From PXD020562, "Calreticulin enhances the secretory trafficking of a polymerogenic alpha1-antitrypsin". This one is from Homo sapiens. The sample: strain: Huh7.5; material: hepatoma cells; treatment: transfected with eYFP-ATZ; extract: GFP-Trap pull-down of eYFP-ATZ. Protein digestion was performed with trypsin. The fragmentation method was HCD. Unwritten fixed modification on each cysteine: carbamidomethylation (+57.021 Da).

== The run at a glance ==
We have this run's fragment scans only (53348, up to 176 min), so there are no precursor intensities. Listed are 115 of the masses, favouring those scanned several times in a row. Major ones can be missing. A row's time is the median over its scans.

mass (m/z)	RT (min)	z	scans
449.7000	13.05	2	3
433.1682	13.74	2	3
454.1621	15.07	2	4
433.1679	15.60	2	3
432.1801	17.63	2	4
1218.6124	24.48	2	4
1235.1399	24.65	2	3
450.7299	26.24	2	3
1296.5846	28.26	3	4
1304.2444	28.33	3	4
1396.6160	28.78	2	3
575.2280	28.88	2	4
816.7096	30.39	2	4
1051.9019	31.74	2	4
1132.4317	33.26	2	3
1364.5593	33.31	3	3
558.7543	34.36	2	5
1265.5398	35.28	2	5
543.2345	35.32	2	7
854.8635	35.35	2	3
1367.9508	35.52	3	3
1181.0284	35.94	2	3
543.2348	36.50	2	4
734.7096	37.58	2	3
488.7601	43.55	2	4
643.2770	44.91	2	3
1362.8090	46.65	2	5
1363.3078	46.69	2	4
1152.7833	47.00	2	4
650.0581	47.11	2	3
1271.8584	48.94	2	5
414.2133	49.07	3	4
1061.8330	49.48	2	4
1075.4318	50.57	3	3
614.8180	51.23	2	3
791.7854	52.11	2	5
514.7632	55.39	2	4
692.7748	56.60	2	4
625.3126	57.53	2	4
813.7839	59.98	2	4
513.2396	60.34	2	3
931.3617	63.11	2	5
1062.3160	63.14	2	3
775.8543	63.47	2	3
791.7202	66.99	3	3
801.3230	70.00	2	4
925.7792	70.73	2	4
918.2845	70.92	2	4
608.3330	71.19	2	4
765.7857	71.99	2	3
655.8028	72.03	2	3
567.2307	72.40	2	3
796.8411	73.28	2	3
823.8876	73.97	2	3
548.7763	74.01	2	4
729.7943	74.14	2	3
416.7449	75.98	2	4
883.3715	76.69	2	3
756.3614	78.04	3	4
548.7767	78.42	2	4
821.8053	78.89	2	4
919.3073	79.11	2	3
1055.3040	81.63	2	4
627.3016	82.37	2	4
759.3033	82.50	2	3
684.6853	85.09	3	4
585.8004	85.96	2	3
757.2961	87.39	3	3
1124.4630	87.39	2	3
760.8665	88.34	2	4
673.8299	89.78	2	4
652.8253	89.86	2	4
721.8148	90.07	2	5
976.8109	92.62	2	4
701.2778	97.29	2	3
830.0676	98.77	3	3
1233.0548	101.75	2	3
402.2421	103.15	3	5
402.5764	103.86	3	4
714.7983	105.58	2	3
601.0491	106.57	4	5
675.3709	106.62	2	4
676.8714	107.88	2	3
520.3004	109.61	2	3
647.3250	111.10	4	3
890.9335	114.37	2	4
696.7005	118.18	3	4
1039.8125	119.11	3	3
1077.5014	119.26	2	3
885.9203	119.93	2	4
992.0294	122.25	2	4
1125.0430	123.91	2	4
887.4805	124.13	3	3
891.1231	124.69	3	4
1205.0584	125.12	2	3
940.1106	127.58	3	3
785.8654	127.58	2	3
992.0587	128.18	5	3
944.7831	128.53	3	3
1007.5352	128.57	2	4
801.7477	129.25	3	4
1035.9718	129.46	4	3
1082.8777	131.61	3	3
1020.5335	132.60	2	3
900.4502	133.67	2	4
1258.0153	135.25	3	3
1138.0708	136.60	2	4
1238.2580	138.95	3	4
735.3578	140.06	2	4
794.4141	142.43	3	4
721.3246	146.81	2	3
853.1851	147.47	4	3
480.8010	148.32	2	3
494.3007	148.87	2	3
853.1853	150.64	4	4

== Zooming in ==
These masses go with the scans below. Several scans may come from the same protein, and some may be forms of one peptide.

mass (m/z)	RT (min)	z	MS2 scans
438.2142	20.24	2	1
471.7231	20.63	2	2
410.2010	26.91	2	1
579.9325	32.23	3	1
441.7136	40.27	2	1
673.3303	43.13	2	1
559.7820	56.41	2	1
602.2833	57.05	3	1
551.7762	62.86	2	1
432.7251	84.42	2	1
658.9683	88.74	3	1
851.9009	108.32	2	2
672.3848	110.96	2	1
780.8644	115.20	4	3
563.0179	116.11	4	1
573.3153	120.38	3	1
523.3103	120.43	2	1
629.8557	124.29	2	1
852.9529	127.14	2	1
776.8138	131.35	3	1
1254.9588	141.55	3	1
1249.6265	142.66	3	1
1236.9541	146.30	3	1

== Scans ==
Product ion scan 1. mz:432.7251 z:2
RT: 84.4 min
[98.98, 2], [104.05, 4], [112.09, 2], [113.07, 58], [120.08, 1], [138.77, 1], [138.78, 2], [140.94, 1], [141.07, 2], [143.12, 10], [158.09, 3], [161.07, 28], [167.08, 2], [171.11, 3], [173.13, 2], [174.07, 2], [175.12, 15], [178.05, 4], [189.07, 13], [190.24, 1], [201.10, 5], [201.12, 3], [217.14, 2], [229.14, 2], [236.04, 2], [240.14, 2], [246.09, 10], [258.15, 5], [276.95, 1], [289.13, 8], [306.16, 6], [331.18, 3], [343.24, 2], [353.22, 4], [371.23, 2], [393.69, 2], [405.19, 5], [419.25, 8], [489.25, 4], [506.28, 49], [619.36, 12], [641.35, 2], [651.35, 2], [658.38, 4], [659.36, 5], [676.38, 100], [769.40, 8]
Best candidate: GMGLSLMR (confident, 99%)
Peak assignments: y1 = 175.12, y2 = 306.16, y3 = 419.25, y4 = 506.28, y5 = 619.36, y6 = 676.38, b2 = 189.07, b3 = 246.09, y1-NH3 = 158.09, y2-NH3 = 289.13, y4-NH3 = 489.25, y6-H2O = 658.38, y6-NH3 = 659.36, a2 = 161.07, int. GL-CO = 143.12, int. GL = 171.11, int. LS-CO = 173.13, int. LS = 201.12, int. GLS-H2O = 240.14, int. GLS = 258.15, int. GLSL = 371.23, M immonium = 104.05, R-NH3 immonium = 112.09

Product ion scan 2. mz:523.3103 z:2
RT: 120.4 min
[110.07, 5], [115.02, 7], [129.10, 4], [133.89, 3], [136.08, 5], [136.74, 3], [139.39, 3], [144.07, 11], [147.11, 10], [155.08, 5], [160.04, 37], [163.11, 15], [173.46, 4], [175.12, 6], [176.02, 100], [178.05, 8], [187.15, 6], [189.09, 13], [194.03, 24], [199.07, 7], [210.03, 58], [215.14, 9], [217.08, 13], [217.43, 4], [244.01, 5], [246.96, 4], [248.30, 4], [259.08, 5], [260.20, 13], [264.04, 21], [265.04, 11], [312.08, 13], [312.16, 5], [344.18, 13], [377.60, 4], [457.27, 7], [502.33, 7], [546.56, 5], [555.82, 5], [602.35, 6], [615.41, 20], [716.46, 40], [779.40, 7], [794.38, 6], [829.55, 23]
Best candidate: DTLTLEILK (confident, 99%)
Peak assignments: y1 = 147.11, y2 = 260.20, y4 = 502.33, y5 = 615.41, y6 = 716.46, y7 = 829.55, b2 = 217.08, y1-H2O = 129.10, b2-H2O = 199.07, b3-H2O = 312.16, a2 = 189.09, int. TLE = 344.18, int. LTLE = 457.27

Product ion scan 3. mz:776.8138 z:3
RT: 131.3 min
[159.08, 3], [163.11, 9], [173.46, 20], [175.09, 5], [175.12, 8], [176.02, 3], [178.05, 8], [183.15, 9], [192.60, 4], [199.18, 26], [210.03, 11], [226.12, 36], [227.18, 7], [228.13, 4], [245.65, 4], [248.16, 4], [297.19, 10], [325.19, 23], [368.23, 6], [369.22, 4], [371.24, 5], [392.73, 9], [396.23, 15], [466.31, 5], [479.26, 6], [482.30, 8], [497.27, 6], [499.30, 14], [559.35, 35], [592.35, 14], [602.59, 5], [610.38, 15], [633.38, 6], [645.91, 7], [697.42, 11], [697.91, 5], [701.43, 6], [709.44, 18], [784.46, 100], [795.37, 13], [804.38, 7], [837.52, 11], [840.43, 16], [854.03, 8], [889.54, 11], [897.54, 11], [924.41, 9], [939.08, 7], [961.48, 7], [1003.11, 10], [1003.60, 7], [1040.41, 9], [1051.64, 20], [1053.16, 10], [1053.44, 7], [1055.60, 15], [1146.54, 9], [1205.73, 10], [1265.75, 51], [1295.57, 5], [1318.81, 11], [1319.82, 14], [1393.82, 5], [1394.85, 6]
Best candidate: LLPGAVATIVKPLSAIPQPTITK (confident, 99%)
Peak assignments: y2 = 248.16, y5 = 559.35, y7 = 784.46, y7++ = 392.73, y8 = 897.54, y10 = 1055.60, y12 = 1265.75, y12++ = 633.38, y13 = 1393.82, y13++ = 697.42, y16++ = 854.03, y17++ = 889.54, y18++ = 939.08, y20++ = 1003.11, y21++ = 1051.64, b2 = 227.18, a2 = 199.18, int. SA = 159.08, int. PQ = 226.12, int. GAV = 228.13, int. PGAV = 325.19, int. PGAVA = 396.23, int. PLSAI = 482.30, int. PGAVAT = 497.27

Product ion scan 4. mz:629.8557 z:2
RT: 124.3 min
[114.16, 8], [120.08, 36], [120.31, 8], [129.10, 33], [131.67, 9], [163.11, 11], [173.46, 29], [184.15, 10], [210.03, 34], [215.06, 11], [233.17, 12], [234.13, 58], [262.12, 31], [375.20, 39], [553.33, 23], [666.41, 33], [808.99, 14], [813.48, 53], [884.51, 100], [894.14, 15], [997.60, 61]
Best candidate: NFLAFIQHLR (confident, 99%)
Peak assignments: y4 = 553.33, y5 = 666.41, y6 = 813.48, y7 = 884.51, y8 = 997.60, b2 = 262.12, b3 = 375.20, a2 = 234.13, F immonium = 120.08

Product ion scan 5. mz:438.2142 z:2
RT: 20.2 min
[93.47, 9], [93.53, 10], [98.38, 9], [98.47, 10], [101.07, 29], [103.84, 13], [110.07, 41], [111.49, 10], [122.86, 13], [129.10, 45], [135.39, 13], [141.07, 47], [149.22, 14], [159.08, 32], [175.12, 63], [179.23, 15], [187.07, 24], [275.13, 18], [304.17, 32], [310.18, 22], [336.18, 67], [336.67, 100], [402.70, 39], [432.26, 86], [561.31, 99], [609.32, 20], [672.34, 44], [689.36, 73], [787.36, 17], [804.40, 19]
Best candidate: ADQEKER (confident, 99%)
Peak assignments: y1 = 175.12, y2 = 304.17, y3 = 432.26, y4 = 561.31, y5 = 689.36, y6++ = 402.70, b2 = 187.07, y5-NH3 = 672.34, y5-H2O++ = 336.18, y5-NH3++ = 336.67, y6-NH3 = 787.36, a2 = 159.08, Q immonium = 101.07

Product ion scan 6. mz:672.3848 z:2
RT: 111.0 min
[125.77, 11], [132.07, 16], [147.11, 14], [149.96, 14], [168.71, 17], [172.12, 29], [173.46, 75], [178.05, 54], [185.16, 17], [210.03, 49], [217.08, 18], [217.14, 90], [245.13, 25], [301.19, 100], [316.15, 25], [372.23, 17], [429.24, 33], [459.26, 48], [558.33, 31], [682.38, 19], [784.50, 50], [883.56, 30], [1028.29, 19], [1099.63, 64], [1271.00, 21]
Best candidate: MLSEVLLVSAPGK (confident, 99%)
Peak assignments: y1 = 147.11, y3 = 301.19, y4 = 372.23, y5 = 459.26, y6 = 558.33, y8 = 784.50, y9 = 883.56, y11 = 1099.63, b2 = 245.13, a2 = 217.14, int. SE = 217.08, int. SEV = 316.15, int. LSEV = 429.24

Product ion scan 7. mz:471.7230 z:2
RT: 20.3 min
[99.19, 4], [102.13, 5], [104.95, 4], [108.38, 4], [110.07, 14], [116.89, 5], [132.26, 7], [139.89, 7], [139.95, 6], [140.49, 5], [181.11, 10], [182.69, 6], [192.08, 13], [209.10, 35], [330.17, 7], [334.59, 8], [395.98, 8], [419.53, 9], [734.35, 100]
Best candidate: AHPSSGGSSR (tentative, 60%); something else (tentative, 40%)
Peak assignments: y8 = 734.35, b2 = 209.10, a2 = 181.11, H immonium = 110.07

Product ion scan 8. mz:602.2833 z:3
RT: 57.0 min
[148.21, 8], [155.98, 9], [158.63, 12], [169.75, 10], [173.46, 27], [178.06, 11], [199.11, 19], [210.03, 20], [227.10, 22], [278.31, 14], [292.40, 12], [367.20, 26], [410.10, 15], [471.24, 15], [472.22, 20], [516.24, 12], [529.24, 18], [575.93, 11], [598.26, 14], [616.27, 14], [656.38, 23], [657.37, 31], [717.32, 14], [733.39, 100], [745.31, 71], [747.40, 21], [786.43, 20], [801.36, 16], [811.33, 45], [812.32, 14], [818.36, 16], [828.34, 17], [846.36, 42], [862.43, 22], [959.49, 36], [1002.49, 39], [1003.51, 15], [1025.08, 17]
Best candidate: READGSETPEPFAAEAK (fairly confident, 90%)
Peak assignments: y7 = 733.39, y7++ = 367.20, y8 = 862.43, y9 = 959.49, b4 = 472.22, b5 = 529.24, b6 = 616.27, b7 = 745.31, b8 = 846.36, y9-H2O++ = 471.24, b6-H2O = 598.26, b8-H2O = 828.34, a7 = 717.32, int. TP = 199.11, int. PE = 227.10, int. PFAAE = 516.24

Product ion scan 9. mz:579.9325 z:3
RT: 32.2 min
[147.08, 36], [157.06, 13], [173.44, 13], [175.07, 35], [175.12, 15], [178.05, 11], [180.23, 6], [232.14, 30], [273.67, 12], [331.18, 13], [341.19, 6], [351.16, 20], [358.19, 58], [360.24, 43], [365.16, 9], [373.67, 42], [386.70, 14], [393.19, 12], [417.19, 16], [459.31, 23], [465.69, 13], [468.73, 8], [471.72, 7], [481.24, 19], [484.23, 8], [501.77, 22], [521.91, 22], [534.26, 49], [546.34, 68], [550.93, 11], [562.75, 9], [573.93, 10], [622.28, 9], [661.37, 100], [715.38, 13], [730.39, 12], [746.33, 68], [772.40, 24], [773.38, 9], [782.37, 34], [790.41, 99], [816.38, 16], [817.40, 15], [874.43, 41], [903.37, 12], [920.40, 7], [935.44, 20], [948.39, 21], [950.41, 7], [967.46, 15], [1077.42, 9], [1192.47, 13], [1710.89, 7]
Best candidate: unknown

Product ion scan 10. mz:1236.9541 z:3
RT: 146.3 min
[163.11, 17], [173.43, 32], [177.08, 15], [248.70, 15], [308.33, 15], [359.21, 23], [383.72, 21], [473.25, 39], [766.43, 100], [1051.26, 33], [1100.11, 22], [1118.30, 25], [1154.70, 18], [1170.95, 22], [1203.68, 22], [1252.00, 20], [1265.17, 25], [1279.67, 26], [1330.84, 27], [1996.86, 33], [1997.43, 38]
Best candidate: none found

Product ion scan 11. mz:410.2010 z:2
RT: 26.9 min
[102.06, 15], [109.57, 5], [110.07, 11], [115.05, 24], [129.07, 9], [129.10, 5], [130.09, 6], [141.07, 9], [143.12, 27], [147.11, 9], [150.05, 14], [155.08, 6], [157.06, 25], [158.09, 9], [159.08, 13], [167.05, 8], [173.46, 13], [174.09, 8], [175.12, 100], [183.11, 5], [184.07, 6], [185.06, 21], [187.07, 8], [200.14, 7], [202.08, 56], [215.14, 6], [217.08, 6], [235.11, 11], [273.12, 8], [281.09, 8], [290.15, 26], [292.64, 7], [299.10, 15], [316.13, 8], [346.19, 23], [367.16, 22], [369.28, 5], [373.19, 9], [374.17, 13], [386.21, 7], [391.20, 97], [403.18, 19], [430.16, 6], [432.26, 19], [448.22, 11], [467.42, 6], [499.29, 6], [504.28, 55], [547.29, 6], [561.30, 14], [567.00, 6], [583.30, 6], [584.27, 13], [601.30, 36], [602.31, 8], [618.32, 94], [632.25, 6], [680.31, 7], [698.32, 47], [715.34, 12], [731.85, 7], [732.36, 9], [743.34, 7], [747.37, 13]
Best candidate: SNNLTDR (confident, 99%)
Peak assignments: y1 = 175.12, y2 = 290.15, y3 = 391.20, y4 = 504.28, y5 = 618.32, y6 = 732.36, b2 = 202.08, b3 = 316.13, y1-NH3 = 158.09, y2-NH3 = 273.12, y3-H2O = 373.19, y5-NH3 = 601.30, y6-NH3 = 715.34, b2-H2O = 184.07, b2-NH3 = 185.06, b3-NH3 = 299.10, a2 = 174.09, int. LT = 215.14, int. TD = 217.08

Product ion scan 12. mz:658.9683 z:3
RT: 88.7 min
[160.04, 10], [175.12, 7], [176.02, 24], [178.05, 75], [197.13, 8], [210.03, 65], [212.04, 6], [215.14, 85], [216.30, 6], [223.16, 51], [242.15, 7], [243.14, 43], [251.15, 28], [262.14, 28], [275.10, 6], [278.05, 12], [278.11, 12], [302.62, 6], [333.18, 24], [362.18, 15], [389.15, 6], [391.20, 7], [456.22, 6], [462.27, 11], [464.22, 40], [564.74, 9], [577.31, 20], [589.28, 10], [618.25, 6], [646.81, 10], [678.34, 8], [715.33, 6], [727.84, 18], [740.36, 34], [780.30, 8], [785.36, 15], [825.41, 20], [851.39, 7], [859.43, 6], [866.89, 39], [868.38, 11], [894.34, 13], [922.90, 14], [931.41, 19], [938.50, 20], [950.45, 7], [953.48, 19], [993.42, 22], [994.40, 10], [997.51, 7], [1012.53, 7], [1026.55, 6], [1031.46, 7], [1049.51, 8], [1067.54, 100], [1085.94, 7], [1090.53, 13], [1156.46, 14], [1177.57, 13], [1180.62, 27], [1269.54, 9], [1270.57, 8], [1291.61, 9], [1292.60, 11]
Best candidate: LEYN[Deamidated]YNSHNVYIMADK (fairly confident, 85%); LEYNYN[Deamidated]SHNVYIMADK (doubtful, 10%)
Same sequence; the site is what is uncertain.
Peak assignments for the first candidate: y2 = 262.14, y3 = 333.18, y4 = 464.22, y5 = 577.31, y6 = 740.36, y8 = 953.48, y9 = 1090.53, y10 = 1177.57, y10++ = 589.28, y11 = 1291.61, y12++ = 727.84, y13++ = 785.36, y14++ = 866.89, y15++ = 931.41, b2 = 243.14, y15-NH3++ = 922.90, a2 = 215.14

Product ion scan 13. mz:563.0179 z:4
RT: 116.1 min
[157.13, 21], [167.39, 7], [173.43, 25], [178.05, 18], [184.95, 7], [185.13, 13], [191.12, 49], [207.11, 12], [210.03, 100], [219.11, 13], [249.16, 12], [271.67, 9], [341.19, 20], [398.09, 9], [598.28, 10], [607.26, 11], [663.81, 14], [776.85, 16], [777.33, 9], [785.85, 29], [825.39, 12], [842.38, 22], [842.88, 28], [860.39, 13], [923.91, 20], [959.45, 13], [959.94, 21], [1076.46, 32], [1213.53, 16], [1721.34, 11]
Best candidate: LAFAYLEDLHSEFDEQHGK (confident, 99%)
Peak assignments: y3 = 341.19, y7 = 860.39, y9 = 1076.46, y10 = 1213.53, y10++ = 607.26, y11++ = 663.81, y13++ = 785.85, y14++ = 842.38, y15++ = 923.91, y16++ = 959.45, b2 = 185.13, y13-H2O++ = 776.85, y13-NH3++ = 777.33, a2 = 157.13, int. AF-CO = 191.12, int. AF = 219.11, y14++ iso1 = 842.88

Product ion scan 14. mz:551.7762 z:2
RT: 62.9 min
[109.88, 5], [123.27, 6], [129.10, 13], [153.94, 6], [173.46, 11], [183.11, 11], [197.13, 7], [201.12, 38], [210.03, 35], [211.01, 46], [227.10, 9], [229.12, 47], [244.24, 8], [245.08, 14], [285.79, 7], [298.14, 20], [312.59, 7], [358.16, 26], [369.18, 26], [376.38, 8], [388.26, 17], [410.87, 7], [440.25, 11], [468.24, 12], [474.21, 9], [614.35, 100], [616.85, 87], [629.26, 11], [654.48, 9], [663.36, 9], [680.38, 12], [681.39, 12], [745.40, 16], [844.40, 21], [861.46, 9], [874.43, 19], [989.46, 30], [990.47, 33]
Best candidate: IDEMPEAAVK (confident, 99%)
Peak assignments: y4 = 388.26, y6 = 614.35, y7 = 745.40, y8 = 874.43, y9 = 989.46, b2 = 229.12, b3 = 358.16, y1-H2O = 129.10, a2 = 201.12, int. PEA = 298.14, int. PEAA = 369.18, y9 iso1 = 990.47

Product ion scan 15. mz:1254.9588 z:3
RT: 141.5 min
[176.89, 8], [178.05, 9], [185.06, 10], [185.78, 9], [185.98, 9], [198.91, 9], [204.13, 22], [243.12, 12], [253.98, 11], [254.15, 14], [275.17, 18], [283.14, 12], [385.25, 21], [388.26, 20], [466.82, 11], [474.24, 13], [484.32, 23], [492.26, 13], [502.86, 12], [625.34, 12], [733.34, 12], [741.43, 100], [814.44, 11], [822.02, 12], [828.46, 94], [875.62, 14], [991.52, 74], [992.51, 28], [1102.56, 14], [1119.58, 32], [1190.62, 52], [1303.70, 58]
Best candidate: ASLLVSNQNGNM[Oxidation]YTSSVYGSLASVLAQYSPQQLAGK (fairly confident, 90%)
Peak assignments: y2 = 204.13, y3 = 275.17, y4 = 388.26, y7 = 741.43, y8 = 828.46, y9 = 991.52, y10 = 1119.58, y11 = 1190.62, y12 = 1303.70, b4 = 385.25, b5 = 484.32, y10-NH3 = 1102.56, b3-H2O = 254.15

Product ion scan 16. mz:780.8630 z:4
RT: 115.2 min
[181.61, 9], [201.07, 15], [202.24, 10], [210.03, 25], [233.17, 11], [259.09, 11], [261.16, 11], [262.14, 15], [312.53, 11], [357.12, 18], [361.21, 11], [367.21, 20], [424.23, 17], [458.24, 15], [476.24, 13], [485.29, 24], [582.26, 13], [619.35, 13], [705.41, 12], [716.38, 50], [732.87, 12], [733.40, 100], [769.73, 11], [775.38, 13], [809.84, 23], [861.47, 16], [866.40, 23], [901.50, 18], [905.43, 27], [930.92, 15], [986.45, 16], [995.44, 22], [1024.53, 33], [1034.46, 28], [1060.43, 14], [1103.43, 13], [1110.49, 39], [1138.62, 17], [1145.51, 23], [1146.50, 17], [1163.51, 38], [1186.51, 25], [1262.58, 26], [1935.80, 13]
Best candidate: no peptide assigned

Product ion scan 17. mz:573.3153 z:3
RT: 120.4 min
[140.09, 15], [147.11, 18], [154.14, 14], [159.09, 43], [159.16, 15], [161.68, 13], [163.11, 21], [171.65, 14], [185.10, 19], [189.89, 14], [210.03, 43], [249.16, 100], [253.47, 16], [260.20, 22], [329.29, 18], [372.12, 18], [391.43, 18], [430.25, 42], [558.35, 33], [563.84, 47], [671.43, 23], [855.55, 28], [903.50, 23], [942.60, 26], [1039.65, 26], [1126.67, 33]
Best candidate: YLWESPSLAIKPWK (confident, 99%)
Peak assignments: y1 = 147.11, y3 = 430.25, y4 = 558.35, y5 = 671.43, y7 = 855.55, y8 = 942.60, y9 = 1039.65, y10 = 1126.67, y10++ = 563.84, a2 = 249.16, int. SP = 185.10, W immonium = 159.09

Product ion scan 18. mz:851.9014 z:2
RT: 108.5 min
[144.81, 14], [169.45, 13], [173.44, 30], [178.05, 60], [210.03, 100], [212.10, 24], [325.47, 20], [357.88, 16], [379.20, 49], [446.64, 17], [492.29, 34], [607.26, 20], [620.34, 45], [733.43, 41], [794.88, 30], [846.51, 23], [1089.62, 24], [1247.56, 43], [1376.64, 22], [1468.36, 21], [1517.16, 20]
Best candidate: NPDGDDDQLIQITMK (confident, 99%)
Peak assignments: y3 = 379.20, y4 = 492.29, y5 = 620.34, y6 = 733.43, y7 = 846.51, y9 = 1089.62, y14++ = 794.88, b2 = 212.10

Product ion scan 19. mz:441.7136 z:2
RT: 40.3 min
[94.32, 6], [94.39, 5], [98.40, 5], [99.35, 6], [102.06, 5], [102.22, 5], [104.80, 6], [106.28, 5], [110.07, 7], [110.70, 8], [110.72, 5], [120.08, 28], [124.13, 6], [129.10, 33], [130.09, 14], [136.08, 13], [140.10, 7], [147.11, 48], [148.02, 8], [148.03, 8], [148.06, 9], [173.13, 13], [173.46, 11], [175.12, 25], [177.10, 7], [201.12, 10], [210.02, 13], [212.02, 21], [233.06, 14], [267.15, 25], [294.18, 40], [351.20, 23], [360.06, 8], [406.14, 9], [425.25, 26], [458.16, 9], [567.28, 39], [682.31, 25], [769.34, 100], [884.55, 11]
Best candidate: ISDSEGFK (confident, 99%)
Peak assignments: y1 = 147.11, y2 = 294.18, y3 = 351.20, y5 = 567.28, y6 = 682.31, y7 = 769.34, b2 = 201.12, y1-H2O = 129.10, y1-NH3 = 130.09, a2 = 173.13, E immonium = 102.06, F immonium = 120.08

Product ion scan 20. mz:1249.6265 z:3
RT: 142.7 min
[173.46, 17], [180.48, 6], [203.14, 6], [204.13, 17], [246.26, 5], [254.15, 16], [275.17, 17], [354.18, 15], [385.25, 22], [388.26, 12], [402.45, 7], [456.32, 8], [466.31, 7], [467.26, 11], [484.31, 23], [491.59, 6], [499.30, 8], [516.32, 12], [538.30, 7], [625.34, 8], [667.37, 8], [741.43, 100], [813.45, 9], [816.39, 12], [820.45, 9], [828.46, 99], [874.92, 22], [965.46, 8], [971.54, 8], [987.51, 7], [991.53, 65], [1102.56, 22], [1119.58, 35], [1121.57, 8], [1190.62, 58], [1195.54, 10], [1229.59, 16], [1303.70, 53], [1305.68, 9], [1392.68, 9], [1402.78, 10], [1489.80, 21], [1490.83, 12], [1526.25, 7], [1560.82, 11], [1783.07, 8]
Against scan 15, the neutral mass is about 16.00 Da lighter. Recurring here: that scan's y3, y4, y7, y8, y9, y10, y11 and y12.
Best candidate: ASLLVSNQNGNMYTSSVYGSLASVLAQYSPQQLAGK (confident, 99%)
Peak assignments: y2 = 204.13, y3 = 275.17, y4 = 388.26, y5 = 516.32, y7 = 741.43, y8 = 828.46, y9 = 991.53, y10 = 1119.58, y11 = 1190.62, y12 = 1303.70, y13 = 1402.78, y14 = 1489.80, y15 = 1560.82, b4 = 385.25, b5 = 484.31, b8 = 813.45, b12 = 1229.59, b13 = 1392.68, y5-NH3 = 499.30, y10-NH3 = 1102.56, b3-H2O = 254.15, b5-H2O = 466.31, b7-H2O = 667.37, a5 = 456.32, int. PQQ = 354.18, int. PQQL = 467.26

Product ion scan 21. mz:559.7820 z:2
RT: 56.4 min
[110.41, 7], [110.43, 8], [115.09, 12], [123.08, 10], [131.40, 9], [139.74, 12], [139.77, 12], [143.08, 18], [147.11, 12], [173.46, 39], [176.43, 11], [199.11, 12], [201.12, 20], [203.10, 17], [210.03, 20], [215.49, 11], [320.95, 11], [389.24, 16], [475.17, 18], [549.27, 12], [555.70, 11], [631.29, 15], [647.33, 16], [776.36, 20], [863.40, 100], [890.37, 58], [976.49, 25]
Best candidate: AALSEEELEK (confident, 99%)
Peak assignments: y1 = 147.11, y3 = 389.24, y5 = 647.33, y6 = 776.36, y7 = 863.40, y8 = 976.49, b2 = 143.08, a2 = 115.09, int. LS = 201.12

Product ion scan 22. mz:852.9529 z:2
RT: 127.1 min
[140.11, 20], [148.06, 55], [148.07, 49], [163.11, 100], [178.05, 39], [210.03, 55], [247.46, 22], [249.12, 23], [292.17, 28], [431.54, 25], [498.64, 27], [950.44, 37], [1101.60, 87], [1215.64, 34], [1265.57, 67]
Best candidate: TFQLNPITGDMQLVK (tentative, 60%); something else (tentative, 40%)
Peak assignments: y10 = 1101.60, y11 = 1215.64, b2 = 249.12

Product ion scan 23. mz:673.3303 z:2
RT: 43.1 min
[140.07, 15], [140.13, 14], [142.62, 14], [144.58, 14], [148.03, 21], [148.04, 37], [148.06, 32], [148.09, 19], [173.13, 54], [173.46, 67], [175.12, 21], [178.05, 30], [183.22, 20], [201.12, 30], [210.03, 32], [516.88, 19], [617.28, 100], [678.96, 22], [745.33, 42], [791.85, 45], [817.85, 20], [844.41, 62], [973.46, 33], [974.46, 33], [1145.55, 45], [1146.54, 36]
Best candidate: TVTAEVQPQCGR (confident, 99%)
Peak assignments: y1 = 175.12, y5 = 617.28, y6 = 745.33, y7 = 844.41, y8 = 973.46, y10 = 1145.55, b2 = 201.12, a2 = 173.13, y8 iso1 = 974.46

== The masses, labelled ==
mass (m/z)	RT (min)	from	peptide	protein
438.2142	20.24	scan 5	ADQEKER	FAF2
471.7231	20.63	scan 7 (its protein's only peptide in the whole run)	AHPSSGGSSR (uncertain)	PGM2, if the peptide is right (rests on one peptide)
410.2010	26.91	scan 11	SNNLTDR	CARM1
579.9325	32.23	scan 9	unlabelled	-
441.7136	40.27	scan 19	ISDSEGFK	SFPQ
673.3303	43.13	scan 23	TVTAEVQPQCGR	P3H1
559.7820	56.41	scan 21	AALSEEELEK	EIF4G1
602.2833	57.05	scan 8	READGSETPEPFAAEAK	SND1
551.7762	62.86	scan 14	IDEMPEAAVK	HDGF
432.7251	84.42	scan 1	GMGLSLMR	FASN
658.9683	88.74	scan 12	LEYN[Deamidated]YNSHNVYIMADK (site uncertain)	GFP
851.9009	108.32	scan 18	NPDGDDDQLIQITMK	MTTP
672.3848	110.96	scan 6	MLSEVLLVSAPGK	MVK
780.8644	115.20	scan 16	unlabelled	-
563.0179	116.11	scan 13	LAFAYLEDLHSEFDEQHGK	SEC22B
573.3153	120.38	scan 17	YLWESPSLAIKPWK	ELP1
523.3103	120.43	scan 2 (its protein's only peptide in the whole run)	DTLTLEILK	SLC22A9 (rests on one peptide)
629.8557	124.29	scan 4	NFLAFIQHLR	MTTP
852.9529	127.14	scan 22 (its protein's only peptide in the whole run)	TFQLNPITGDMQLVK (uncertain)	PCDHB3, if the peptide is right (rests on one peptide)
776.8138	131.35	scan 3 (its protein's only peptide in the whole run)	LLPGAVATIVKPLSAIPQPTITK	HNF4A (rests on one peptide)
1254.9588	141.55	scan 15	ASLLVSNQNGNM[Oxidation]YTSSVYGSLASVLAQYSPQQLAGK	HMGCS1
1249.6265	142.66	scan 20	ASLLVSNQNGNMYTSSVYGSLASVLAQYSPQQLAGK	HMGCS1
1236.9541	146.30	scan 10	unlabelled	-

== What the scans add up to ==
- Scans 4 and 18: 2 peptides of Microsomal triglyceride transfer protein large subunit (MTTP, P55157). These scans cover residues 71-85 and 328-337 of its 894 residues.